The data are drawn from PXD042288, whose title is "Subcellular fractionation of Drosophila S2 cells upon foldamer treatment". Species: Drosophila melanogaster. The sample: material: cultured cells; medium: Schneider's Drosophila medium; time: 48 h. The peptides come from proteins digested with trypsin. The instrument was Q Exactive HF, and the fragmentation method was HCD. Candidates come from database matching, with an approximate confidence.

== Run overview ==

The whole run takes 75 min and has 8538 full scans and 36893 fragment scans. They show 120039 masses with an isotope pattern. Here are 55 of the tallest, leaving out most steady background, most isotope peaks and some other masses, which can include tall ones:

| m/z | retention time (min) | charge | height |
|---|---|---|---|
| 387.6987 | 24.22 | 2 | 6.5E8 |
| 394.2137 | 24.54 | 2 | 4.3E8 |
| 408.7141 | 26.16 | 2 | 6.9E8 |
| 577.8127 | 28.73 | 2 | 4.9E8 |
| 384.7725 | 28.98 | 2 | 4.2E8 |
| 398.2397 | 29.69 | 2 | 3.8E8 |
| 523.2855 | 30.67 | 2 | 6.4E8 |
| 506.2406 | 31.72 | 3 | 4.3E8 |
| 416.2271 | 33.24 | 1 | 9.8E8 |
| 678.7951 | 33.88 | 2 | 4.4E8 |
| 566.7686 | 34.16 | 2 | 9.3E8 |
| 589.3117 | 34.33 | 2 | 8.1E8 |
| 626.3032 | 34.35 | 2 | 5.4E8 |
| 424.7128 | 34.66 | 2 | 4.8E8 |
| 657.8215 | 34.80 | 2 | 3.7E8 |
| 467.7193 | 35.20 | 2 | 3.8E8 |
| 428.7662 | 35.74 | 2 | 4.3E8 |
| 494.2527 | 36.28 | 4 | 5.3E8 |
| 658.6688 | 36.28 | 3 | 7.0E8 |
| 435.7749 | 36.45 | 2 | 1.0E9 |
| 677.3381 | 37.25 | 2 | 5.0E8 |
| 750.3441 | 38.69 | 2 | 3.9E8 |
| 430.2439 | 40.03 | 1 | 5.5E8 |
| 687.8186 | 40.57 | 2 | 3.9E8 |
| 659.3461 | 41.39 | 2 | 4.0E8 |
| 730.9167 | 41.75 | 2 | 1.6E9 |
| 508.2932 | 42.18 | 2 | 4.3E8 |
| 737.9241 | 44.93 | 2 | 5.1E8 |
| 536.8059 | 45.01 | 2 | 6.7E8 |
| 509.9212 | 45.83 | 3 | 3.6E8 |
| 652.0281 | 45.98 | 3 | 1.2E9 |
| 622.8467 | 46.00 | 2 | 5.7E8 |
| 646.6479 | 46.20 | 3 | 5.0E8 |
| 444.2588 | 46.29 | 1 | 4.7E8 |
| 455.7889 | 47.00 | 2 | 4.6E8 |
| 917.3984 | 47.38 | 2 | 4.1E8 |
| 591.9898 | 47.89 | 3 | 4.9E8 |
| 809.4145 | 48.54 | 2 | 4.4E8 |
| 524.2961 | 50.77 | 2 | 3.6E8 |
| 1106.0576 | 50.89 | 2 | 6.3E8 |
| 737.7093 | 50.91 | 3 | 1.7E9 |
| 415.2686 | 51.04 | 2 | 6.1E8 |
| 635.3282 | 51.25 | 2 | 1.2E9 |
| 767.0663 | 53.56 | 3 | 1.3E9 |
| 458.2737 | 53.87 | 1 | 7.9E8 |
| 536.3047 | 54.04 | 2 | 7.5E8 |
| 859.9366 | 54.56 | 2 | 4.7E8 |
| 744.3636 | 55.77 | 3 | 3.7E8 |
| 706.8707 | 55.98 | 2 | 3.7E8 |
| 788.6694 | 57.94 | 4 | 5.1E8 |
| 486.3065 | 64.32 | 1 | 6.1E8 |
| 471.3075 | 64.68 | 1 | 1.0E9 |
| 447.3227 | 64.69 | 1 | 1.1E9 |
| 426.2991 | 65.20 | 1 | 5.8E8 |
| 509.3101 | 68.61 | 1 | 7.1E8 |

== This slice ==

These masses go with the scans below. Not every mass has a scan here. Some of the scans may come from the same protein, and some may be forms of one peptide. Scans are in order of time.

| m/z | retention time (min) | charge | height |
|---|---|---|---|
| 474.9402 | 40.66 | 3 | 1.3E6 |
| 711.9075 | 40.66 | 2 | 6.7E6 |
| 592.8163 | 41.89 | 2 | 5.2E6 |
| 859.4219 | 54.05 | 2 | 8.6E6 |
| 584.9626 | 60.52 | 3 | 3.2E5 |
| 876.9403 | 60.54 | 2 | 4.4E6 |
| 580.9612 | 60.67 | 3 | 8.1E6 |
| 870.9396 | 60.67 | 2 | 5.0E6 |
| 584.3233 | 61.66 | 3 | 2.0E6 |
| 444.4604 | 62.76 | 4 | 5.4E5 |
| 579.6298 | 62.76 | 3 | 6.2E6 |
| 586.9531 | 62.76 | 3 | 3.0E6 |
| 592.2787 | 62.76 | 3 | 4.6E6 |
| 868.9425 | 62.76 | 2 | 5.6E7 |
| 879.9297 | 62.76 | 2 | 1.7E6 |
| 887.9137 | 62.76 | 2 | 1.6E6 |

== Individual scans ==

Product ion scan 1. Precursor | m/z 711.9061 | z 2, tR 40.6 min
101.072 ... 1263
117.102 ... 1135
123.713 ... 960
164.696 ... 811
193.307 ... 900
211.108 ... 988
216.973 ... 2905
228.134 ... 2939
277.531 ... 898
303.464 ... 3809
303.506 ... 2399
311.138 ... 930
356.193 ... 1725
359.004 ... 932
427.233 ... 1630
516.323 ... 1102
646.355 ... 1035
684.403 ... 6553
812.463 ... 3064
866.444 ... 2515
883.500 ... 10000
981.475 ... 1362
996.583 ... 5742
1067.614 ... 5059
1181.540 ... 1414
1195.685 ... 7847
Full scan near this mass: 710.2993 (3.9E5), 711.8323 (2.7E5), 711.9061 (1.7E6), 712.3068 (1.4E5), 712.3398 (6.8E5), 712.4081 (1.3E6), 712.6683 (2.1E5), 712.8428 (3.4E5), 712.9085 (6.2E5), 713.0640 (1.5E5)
Sequence: VQQALAQPAVLER
Assignment confidence: confident, 99%
Source protein: Glutathione synthetase (Gss2, Q86B44)
Ion assignments:
mz,ion
101.07,imm(Q)
211.11,b2-NH3
228.13,b2
356.19,b3
427.23,b4
684.40,y6
812.46,y7
883.50,y8
996.58,y9
1067.61,y10
1195.69,y11

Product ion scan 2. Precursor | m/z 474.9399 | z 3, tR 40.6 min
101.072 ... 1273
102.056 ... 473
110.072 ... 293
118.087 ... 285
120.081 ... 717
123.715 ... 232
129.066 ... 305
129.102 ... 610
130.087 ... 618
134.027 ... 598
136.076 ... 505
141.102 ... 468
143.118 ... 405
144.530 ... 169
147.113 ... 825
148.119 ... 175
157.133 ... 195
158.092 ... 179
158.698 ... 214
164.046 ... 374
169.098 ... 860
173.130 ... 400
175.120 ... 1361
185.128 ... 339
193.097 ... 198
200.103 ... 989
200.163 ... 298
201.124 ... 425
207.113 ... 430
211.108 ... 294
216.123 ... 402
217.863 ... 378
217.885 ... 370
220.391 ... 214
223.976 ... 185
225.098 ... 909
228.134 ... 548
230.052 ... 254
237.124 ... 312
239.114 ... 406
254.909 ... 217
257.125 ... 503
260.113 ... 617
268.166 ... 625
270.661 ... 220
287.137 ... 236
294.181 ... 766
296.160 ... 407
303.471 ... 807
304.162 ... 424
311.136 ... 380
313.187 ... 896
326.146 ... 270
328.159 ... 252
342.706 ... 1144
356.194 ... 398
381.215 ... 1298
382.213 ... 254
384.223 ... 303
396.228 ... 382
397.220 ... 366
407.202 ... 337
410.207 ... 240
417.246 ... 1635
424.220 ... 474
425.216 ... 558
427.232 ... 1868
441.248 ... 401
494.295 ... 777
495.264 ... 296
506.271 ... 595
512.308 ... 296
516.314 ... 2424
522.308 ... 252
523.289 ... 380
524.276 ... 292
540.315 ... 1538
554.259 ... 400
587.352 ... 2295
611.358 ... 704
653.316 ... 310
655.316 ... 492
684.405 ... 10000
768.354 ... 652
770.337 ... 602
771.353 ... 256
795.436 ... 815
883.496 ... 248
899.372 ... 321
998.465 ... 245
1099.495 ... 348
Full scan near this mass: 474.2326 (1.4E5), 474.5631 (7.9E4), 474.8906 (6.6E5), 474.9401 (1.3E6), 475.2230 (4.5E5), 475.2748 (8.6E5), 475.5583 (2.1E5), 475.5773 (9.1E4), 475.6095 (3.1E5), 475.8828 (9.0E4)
The same neutral mass as scan 1, at another charge and at about the same time. Recurring here: that scan's b2, b3, b4, y6 and y8.
Sequence: VQQALAQPAVLER
Assignment confidence: confident, 99%
Source protein: Glutathione synthetase (Gss2, Q86B44)
Ion assignments:
mz,ion
101.07,imm(Q)
102.06,imm(E)
141.10,internal-PA-CO
157.13,internal-AL-CO
158.09,y1-NH3
169.10,internal-PA
175.12,y1
185.13,internal-AL
200.10,internal-QA
211.11,b2-NH3
228.13,b2
257.13,internal-QQ
268.17,internal-PAV
287.14,y2-NH3
294.18,y5++
304.16,y2
313.19,internal-QAL
342.71,y6++
356.19,b3
384.22,internal-QALA
396.23,internal-QPAV
410.21,b4-NH3
417.25,y3
427.23,b4
441.25,internal-QQAL
516.31,y4
522.31,b5-H2O
523.29,b5-NH3
540.32,b5
587.35,y5
611.36,b6
684.41,y6
795.44,y7-NH3
883.50,y8

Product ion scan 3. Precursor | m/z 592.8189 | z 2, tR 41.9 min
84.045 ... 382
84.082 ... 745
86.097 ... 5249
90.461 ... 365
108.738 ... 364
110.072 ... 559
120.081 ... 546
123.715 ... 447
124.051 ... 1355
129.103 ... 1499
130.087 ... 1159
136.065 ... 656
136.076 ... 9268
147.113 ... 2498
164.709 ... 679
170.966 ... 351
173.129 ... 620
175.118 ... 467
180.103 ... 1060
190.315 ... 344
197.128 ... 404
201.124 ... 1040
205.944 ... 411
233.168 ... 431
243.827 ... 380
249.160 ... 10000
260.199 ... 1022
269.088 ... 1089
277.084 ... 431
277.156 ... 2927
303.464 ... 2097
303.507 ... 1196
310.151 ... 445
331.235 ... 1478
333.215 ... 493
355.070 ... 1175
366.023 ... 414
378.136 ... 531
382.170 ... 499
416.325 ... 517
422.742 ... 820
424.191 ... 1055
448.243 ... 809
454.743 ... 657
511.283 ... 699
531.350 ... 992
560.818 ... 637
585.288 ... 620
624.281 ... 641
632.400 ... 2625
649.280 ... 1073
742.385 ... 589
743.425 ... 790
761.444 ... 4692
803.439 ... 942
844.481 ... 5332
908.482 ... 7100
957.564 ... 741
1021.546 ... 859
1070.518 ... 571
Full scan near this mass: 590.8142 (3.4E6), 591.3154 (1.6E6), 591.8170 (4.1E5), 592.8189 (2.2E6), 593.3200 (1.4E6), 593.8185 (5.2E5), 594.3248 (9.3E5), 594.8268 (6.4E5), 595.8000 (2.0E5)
Sequence: YLM(ox)ETSLAIK
Assignment confidence: fairly confident, 90%
Source protein: Glutathione synthetase (Gss2, Q86B44)
Ion assignments:
mz,ion
84.05,imm(E-H2O)
84.08,imm(K-NH3)
86.10,imm(L/I)
129.10,y1-H2O
130.09,y1-NH3
136.08,imm(Y)
147.11,y1
173.13,internal-SL-CO
201.12,internal-SL
249.16,a2
260.20,y2
277.08,internal-M(ox)E
277.16,b2
331.24,y3
378.14,internal-M(ox)ET
422.74,y8-CH4SO++
424.19,b3
454.74,y8++
511.28,y9++
531.35,y5
560.82,precursor-CH4SO++
632.40,y6
743.43,y7-H2O
761.44,y7
844.48,y8-CH4SO
908.48,y8
957.56,y9-CH4SO

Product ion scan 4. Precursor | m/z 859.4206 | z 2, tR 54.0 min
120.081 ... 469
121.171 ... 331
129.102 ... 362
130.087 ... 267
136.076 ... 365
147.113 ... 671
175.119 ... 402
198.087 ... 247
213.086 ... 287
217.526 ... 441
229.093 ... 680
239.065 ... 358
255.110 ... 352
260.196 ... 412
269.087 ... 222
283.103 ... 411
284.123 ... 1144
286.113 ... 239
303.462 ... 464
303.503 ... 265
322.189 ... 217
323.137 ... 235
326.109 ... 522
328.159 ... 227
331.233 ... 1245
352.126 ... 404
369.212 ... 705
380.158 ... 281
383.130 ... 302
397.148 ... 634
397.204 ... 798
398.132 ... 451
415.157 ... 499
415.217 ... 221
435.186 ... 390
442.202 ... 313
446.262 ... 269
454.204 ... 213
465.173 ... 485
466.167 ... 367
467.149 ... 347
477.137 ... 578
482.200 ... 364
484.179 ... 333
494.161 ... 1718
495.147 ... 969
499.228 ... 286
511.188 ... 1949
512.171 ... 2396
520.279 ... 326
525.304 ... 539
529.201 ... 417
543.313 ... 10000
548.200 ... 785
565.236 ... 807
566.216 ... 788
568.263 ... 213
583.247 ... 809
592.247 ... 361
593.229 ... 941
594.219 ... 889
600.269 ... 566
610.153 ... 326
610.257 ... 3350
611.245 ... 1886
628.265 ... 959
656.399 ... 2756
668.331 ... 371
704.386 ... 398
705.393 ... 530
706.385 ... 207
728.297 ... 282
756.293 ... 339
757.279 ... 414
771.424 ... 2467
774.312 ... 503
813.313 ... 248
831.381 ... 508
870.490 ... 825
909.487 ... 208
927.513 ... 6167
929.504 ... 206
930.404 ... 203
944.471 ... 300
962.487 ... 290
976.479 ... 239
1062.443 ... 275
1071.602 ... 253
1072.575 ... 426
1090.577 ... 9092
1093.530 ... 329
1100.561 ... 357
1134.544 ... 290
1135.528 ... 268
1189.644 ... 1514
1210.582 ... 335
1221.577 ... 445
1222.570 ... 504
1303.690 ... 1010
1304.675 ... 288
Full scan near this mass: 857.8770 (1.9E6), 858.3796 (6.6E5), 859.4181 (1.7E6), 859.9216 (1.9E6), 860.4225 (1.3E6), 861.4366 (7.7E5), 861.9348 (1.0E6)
Sequence: EGGGNNVYGVDIPDALK
Assignment confidence: confident, 99%
Source protein: Glutathione synthetase (Gss2, Q86B44)
Ion assignments:
mz,ion
129.10,y1-H2O
130.09,y1-NH3
136.08,imm(Y)
147.11,y1
213.09,internal-PD
229.09,internal-NN
260.20,y2
283.10,b4-H2O
284.12,internal-PDA
286.11,internal-GNN
328.16,internal-NNV
331.23,y3
397.15,b5-H2O
398.13,b5-NH3
415.16,b5
435.19,internal-YGVD
446.26,y4
511.19,b6-H2O
512.17,b6-NH3
525.30,y5-H2O
529.20,b6
543.31,y5
600.27,a7
610.26,b7-H2O
611.25,b7-NH3
628.27,b7
656.40,y6
771.42,y7
774.31,b8-NH3
870.49,y8
927.51,y9
1062.44,b11
1072.58,y10-H2O
1090.58,y10
1189.64,y11
1303.69,y12

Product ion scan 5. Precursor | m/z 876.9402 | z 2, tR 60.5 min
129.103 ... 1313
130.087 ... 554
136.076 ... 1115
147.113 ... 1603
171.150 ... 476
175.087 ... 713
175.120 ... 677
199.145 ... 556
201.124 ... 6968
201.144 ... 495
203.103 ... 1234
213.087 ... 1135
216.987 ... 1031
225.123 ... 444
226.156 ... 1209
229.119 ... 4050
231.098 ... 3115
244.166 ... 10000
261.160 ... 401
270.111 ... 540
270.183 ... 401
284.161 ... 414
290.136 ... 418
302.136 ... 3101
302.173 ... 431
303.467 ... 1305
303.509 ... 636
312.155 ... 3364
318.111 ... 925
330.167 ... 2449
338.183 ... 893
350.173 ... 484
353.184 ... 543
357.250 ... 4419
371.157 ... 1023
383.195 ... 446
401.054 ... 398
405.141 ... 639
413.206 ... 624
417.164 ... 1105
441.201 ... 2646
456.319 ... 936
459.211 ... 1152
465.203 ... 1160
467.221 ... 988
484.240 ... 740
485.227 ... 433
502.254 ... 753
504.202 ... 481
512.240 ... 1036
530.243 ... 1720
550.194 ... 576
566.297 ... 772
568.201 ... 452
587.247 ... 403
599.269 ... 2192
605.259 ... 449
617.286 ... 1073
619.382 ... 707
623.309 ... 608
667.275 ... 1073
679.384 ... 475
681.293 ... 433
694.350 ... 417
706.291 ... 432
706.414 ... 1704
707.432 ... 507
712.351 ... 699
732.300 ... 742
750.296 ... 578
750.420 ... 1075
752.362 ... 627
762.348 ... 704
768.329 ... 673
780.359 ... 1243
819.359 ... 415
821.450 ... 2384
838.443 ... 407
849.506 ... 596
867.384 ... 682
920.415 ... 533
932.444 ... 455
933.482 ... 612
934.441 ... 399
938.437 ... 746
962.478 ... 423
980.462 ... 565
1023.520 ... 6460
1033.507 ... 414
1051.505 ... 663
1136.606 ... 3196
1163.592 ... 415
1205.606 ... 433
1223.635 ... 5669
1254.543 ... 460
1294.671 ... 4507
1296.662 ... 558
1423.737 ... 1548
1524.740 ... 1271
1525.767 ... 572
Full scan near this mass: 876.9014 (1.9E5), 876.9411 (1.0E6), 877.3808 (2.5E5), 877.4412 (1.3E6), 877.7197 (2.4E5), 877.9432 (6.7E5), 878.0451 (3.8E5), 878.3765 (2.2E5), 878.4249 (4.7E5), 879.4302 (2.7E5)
Sequence: DITEASIW(ox)DSYVLPK
Assignment confidence: fairly confident, 90%
Source protein: Small ribosomal subunit protein eS26 (RpS26, P13008)
Ion assignments:
mz,ion
129.10,y1-H2O
130.09,y1-NH3
136.08,imm(Y)
147.11,y1
201.12,a2
203.10,internal-TE-CO
213.09,internal-TE-H2O
226.16,y2-H2O
229.12,b2
231.10,internal-TE
244.17,y2
302.14,internal-TEA
302.17,a3
312.16,b3-H2O
318.11,internal-W(ox)D
330.17,b3
350.17,internal-SYV
357.25,y3
405.14,internal-W(ox)DS
441.20,b4-H2O
456.32,y4
459.21,b4
465.20,internal-DSYV
502.25,a5
512.24,b5-H2O
530.24,b5
568.20,internal-W(ox)DSY
599.27,b6-H2O
617.29,b6
619.38,y5
706.41,y6
712.35,y12++
821.45,y7
932.44,b8
1023.52,y8
1136.61,y9
1205.61,y10-H2O
1223.64,y10
1294.67,y11
1524.74,y13

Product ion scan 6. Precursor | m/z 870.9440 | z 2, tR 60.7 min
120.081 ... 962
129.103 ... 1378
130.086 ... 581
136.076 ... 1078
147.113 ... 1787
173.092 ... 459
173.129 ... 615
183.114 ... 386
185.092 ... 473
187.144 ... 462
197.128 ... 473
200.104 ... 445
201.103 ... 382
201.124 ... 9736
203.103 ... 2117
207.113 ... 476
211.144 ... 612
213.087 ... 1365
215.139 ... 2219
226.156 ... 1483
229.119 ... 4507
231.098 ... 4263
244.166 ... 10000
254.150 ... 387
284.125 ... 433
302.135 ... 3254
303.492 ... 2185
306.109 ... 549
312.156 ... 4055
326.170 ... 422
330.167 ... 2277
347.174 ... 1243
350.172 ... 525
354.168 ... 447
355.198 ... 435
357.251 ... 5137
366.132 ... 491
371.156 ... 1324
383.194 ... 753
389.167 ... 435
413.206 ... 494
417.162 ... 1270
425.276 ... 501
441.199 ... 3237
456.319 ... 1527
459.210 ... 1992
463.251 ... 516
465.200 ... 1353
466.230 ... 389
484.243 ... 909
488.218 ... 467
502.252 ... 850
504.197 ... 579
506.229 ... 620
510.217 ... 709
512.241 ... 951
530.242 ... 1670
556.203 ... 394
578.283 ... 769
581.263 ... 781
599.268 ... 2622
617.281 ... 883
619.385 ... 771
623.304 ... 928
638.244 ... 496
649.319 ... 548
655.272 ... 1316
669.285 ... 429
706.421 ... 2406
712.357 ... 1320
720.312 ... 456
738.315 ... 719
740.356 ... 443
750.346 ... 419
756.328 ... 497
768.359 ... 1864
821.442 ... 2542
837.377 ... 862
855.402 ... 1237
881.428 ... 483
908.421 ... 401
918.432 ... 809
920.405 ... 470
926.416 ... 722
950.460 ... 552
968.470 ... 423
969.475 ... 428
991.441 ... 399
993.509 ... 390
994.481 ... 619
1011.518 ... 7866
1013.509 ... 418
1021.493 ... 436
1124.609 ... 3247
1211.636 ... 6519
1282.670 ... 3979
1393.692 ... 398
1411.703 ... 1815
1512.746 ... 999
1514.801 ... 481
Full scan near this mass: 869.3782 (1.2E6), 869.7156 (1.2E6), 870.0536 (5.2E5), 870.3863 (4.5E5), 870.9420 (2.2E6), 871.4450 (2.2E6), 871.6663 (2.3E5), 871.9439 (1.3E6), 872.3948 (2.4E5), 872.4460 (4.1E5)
Compared with scan 5, the neutral mass is about 11.99 Da lighter. Shared peaks include scan 5's b6, y1, y2, y3, y4, y5, y6 and y7. Moved by the same mass: that scan's y8 to 1011.52, y9 to 1124.61, y10 to 1211.64, y11 to 1282.67, y13 to 1512.75.
Sequence: DITEASIW(kyn)DSYVLPK
Assignment confidence: fairly confident, 90%
Source protein: Small ribosomal subunit protein eS26 (RpS26, P13008)
Ion assignments:
mz,ion
129.10,y1-H2O
130.09,y1-NH3
136.08,imm(Y)
147.11,y1
187.14,internal-IT-CO
197.13,internal-IT-H2O
201.12,a2
203.10,internal-TE-CO
211.14,internal-LP
213.09,internal-TE-H2O
215.14,internal-IT
226.16,y2-H2O
229.12,b2
231.10,internal-TE
244.17,y2
284.13,internal-TEA-H2O
302.14,internal-TEA
306.11,internal-W(kyn)D
312.16,b3-H2O
330.17,b3
350.17,internal-SYV
357.25,y3
366.13,internal-DSY
389.17,internal-TEAS
441.20,b4-H2O
456.32,y4
459.21,b4
465.20,internal-DSYV
502.25,a5
506.23,internal-SIW(kyn)D
512.24,b5-H2O
530.24,b5
556.20,internal-W(kyn)DSY
599.27,b6-H2O
617.28,b6
619.39,y5
706.42,y6
712.36,b7-H2O
821.44,y7
993.51,y8-H2O
994.48,y8-NH3
1011.52,y8
1124.61,y9
1211.64,y10
1282.67,y11
1393.69,y12-H2O
1411.70,y12
1512.75,y13

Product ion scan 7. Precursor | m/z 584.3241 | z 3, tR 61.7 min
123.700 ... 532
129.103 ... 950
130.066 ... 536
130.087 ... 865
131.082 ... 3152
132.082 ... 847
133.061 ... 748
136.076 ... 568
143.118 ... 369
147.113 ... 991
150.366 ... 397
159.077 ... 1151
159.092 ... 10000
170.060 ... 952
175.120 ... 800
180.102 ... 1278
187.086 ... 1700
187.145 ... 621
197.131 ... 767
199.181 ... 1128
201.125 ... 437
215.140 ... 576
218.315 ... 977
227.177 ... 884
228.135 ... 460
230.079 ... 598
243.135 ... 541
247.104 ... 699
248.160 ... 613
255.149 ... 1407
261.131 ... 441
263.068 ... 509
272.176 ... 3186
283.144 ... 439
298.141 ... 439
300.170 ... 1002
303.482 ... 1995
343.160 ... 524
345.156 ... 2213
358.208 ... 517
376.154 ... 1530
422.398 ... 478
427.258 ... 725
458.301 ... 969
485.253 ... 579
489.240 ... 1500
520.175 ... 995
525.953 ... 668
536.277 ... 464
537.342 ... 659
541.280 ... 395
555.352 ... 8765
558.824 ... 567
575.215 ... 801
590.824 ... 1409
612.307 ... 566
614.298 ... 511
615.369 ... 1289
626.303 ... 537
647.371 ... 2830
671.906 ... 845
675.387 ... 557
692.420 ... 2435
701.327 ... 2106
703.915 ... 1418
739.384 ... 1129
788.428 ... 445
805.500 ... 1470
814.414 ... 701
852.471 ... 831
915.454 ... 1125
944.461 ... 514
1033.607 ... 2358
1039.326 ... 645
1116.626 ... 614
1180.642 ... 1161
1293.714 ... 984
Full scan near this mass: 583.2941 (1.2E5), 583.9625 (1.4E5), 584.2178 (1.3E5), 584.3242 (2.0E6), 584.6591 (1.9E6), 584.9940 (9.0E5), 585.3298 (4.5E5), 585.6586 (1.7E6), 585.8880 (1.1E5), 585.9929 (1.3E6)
Sequence: SAWILM(ox)DLIHPPLTK
Assignment confidence: confident, 99%
Source protein: Glutathione synthetase (Gss2, Q86B44)
Ion assignments:
mz,ion
129.10,y1-H2O
130.09,y1-NH3
131.08,a2
147.11,y1
159.08,b2
159.09,imm(W)
187.15,internal-LT-CO
197.13,internal-LT-H2O
199.18,internal-IL-CO
215.14,internal-LT
227.18,internal-IL
248.16,y2
263.07,internal-M(ox)D
272.18,internal-WI-CO
300.17,internal-WI
345.16,b3
376.15,internal-LM(ox)D
458.30,y4
489.24,internal-ILM(ox)D
537.34,y5-H2O
555.35,y5
558.82,y10-CH4SO++
590.82,y10++
615.37,y11-CH4SO++
647.37,y11++
671.91,y12-CH4SO++
675.39,y6-NH3
692.42,y6
703.92,y12++
788.43,y13-NH3++
805.50,y7
1033.61,y9
1180.64,y10
1293.71,y11

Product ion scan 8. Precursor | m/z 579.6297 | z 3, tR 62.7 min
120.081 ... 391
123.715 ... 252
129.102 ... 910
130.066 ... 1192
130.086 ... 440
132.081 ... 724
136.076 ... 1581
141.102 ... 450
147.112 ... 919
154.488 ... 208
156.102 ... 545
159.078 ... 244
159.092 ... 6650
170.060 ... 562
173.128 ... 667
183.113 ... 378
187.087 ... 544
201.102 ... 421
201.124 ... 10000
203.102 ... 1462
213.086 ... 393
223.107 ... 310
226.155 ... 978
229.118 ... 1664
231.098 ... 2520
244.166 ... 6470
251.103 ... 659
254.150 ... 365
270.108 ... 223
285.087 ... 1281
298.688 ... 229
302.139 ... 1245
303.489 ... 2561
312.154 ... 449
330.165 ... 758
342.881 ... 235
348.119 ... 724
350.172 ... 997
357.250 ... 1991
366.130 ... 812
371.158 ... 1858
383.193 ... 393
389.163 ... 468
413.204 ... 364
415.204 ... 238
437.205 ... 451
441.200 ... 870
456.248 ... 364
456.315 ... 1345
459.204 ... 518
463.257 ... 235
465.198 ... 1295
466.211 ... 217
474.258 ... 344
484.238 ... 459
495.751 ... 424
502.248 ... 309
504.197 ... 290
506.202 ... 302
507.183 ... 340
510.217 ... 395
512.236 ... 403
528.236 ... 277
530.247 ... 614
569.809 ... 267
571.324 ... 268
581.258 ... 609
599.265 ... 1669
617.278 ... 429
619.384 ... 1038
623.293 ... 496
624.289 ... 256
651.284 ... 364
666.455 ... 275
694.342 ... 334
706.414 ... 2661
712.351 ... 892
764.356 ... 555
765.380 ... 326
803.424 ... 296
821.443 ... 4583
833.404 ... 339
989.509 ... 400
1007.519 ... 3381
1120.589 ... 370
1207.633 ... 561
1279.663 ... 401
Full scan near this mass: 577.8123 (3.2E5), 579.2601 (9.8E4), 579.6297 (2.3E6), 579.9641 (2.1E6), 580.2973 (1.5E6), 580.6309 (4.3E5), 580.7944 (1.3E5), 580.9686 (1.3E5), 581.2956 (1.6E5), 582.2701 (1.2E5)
Against scan 6, this peptide measures about 4.01 Da lighter. Shared peaks include scan 6's b6, y1, y2, y3, y4, y5, y6 and y7. Moved by the same mass: that scan's y8 to 1007.52, y9 to 1120.59, y10 to 1207.63.
Sequence: DITEASIWDSYVLPK
Assignment confidence: confident, 99%
Source protein: Small ribosomal subunit protein eS26 (RpS26, P13008)
Ion assignments:
mz,ion
129.10,y1-H2O
130.09,y1-NH3
136.08,imm(Y)
147.11,y1
159.08,internal-AS
159.09,imm(W)
201.12,a2
203.10,internal-TE-CO
213.09,internal-TE-H2O
223.11,internal-SY-CO
226.16,y2-H2O
229.12,b2
231.10,internal-TE
244.17,y2
251.10,internal-SY
312.15,b3-H2O
330.17,b3
348.12,internal-DSY-H2O
350.17,internal-SYV
357.25,y3
366.13,internal-DSY
441.20,b4-H2O
456.32,y4
459.20,b4
463.26,internal-SYVL
465.20,internal-DSYV
495.75,y8-NH3++
502.25,a5
512.24,b5-H2O
530.25,b5
599.27,b6-H2O
617.28,b6
619.38,y5
706.41,y6
712.35,b7-H2O
803.42,y7-H2O
821.44,y7
989.51,y8-H2O
1007.52,y8
1120.59,y9
1207.63,y10

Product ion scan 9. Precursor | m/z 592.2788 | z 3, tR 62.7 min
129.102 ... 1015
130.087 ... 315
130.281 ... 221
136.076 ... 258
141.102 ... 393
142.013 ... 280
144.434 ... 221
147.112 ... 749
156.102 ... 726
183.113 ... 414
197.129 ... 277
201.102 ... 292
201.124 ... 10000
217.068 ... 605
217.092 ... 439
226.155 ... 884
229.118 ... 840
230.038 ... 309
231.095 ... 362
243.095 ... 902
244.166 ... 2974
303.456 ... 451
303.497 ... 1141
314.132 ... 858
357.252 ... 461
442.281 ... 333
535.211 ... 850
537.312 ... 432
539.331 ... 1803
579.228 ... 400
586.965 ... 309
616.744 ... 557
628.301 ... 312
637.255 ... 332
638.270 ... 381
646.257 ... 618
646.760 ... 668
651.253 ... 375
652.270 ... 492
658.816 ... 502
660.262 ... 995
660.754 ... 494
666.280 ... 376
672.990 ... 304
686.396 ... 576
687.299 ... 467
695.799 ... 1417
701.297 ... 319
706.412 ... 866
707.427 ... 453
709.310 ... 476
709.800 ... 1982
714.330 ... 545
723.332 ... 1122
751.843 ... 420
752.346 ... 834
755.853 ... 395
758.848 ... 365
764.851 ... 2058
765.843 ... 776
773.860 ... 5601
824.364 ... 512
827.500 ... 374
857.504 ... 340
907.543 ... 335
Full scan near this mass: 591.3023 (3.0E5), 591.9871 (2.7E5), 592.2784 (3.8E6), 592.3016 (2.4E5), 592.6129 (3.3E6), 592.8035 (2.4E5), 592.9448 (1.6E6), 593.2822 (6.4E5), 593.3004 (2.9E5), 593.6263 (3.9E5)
Compared with scan 8, this peptide measures about 37.95 Da heavier. Recurring here: scan 8's b2, y1, y2, y3 and y6.
Sequence: DITEASIWDSYVLPK, carrying a calcium ion in place of two protons (+37.947 Da) at an undetermined site
Assignment confidence: fairly confident, 90%
Source protein: Small ribosomal subunit protein eS26 (RpS26, P13008)
Ion assignments:
mz,ion
129.10,y1-H2O
130.09,y1-NH3
136.08,imm(Y)
147.11,y1
201.12,a2
226.16,y2-H2O
229.12,b2
231.10,internal-TE
244.17,y2
357.25,y3
658.82,y11++
706.41,y6
714.33,y12-H2O++
723.33,y12++
764.85,y13-H2O++
773.86,y13++

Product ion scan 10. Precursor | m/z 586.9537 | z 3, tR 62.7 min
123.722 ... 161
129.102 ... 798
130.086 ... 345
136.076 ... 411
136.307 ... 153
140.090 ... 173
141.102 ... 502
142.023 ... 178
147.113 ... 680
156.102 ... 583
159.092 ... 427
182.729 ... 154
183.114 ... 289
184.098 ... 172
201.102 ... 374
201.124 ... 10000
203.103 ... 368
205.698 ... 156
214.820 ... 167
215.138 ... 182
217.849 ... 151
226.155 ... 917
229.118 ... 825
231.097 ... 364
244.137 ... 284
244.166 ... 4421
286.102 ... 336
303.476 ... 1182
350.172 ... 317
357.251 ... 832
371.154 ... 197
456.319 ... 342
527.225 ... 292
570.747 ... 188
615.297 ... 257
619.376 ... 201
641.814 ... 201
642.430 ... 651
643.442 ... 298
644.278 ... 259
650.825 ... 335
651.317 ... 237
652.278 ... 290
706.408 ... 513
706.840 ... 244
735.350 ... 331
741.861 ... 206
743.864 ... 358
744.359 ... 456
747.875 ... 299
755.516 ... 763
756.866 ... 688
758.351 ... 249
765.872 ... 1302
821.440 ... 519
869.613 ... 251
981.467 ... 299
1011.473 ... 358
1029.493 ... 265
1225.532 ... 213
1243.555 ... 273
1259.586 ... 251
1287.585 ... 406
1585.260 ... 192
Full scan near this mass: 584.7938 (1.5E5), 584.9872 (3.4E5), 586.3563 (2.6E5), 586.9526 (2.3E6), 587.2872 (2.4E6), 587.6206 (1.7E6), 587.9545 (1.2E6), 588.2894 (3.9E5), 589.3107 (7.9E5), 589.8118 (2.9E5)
Relative to scan 8, this peptide measures about 21.97 Da heavier. Shared peaks include that scan's b2, y1, y2, y3, y4, y5 and y6. Moved by the same mass: scan 8's y8 to 1029.49.
Sequence: DITEASIWDSYVLPK plus a sodium ion in place of a proton (+21.982 Da), site not determined
Assignment confidence: fairly confident, 90%
Source protein: Small ribosomal subunit protein eS26 (RpS26, P13008)
Ion assignments:
mz,ion
129.10,y1-H2O
130.09,y1-NH3
136.08,imm(Y)
147.11,y1
159.09,imm(W)
201.12,a2
203.10,internal-TE-CO
215.14,internal-IT
226.16,y2-H2O
229.12,b2
231.10,internal-TE
244.17,y2
350.17,internal-SYV
357.25,y3
456.32,y4
619.38,y5
641.81,y11-H2O++
650.83,y11++
706.41,y6
706.84,y12-NH3++
756.87,y13-H2O++
765.87,y13++
1011.47,y8-H2O
1029.49,y8

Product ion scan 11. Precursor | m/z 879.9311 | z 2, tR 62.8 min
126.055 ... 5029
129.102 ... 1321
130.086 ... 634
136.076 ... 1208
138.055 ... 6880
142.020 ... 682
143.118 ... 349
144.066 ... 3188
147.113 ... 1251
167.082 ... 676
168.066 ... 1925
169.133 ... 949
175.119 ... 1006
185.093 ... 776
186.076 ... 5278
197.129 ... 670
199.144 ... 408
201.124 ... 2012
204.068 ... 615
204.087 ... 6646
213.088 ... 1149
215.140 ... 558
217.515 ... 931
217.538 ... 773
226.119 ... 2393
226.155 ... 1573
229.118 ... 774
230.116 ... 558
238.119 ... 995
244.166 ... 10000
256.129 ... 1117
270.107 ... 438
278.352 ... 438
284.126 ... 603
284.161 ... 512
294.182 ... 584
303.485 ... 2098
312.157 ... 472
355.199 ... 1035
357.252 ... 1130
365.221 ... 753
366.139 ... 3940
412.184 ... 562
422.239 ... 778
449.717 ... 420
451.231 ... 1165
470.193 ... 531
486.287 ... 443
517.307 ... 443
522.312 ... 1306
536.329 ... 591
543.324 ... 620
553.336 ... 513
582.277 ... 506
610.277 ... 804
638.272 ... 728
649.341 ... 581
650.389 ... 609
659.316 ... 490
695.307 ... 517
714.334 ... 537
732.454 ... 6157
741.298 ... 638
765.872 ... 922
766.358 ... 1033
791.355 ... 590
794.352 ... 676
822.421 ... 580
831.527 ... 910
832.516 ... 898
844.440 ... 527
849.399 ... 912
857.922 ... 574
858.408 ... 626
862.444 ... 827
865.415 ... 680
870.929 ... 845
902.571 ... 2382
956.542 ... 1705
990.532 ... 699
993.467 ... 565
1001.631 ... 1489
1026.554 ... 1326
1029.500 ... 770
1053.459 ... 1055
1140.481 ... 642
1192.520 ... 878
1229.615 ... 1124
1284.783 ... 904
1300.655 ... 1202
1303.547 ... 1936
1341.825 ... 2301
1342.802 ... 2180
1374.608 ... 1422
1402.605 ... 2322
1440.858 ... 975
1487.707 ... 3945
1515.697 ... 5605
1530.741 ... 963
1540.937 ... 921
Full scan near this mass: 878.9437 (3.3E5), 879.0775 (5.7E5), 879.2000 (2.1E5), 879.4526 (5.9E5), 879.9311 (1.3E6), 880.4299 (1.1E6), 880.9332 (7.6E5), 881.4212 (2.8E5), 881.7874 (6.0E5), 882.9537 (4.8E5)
The same neutral mass as scan 10, in a different charge state and at about the same time. Shared peaks include scan 10's b2, y1, y2, y3, y8 and y13++.
Sequence: DITEASIWDSYVLPK, carrying a sodium ion in place of a proton (+21.982 Da) at an undetermined site
Assignment confidence: fairly confident, 90%
Source protein: Small ribosomal subunit protein eS26 (RpS26, P13008)
Ion assignments:
mz,ion
129.10,y1-H2O
130.09,y1-NH3
136.08,imm(Y)
147.11,y1
201.12,a2
226.16,y2-H2O
229.12,b2
244.17,y2
312.16,b3-H2O
357.25,y3
765.87,y13++
822.42,y14++
870.93,precursor-H2O++
1029.50,y8
1053.46,b9
1140.48,b10
1229.62,y10
1300.66,y11
1303.55,b11
1402.61,b12
1487.71,a13
1515.70,b13
1530.74,y13

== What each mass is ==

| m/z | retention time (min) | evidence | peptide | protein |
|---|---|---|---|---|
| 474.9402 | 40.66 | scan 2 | VQQALAQPAVLER | Gss2 |
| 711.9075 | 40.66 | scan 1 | VQQALAQPAVLER | Gss2 |
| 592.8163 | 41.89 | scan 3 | YLM(ox)ETSLAIK | Gss2 |
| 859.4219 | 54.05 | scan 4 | EGGGNNVYGVDIPDALK | Gss2 |
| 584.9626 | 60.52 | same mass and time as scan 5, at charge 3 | DITEASIW(ox)DSYVLPK | RpS26 |
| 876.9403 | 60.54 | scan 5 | DITEASIW(ox)DSYVLPK | RpS26 |
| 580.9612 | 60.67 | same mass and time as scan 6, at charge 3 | DITEASIW(kyn)DSYVLPK | RpS26 |
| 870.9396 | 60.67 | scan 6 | DITEASIW(kyn)DSYVLPK | RpS26 |
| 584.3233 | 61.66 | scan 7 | SAWILM(ox)DLIHPPLTK | Gss2 |
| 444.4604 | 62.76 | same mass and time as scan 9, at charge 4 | DITEASIWDSYVLPK and a calcium ion in place of two protons (+37.947 Da), position not fixed by the fragments | RpS26 |
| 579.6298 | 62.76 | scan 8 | DITEASIWDSYVLPK | RpS26 |
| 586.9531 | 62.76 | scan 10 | DITEASIWDSYVLPK with a sodium ion in place of a proton (+21.982 Da) (unlocalised) | RpS26 |
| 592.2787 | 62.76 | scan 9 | DITEASIWDSYVLPK with a calcium ion in place of two protons (+37.947 Da); the site is not settled | RpS26 |
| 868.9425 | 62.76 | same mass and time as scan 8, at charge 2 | DITEASIWDSYVLPK | RpS26 |
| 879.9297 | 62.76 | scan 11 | DITEASIWDSYVLPK and a sodium ion in place of a proton (+21.982 Da), position not fixed by the fragments | RpS26 |
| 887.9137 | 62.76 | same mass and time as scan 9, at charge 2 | DITEASIWDSYVLPK with a calcium ion in place of two protons (+37.947 Da) (unlocalised) | RpS26 |

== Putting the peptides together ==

- Scans 1, 2, 3, 4 and 7: 4 peptides of Glutathione synthetase (Gss2, Q86B44). These scans cover residues 363-372, 386-398, 446-462 and 470-484 of its 562 residues.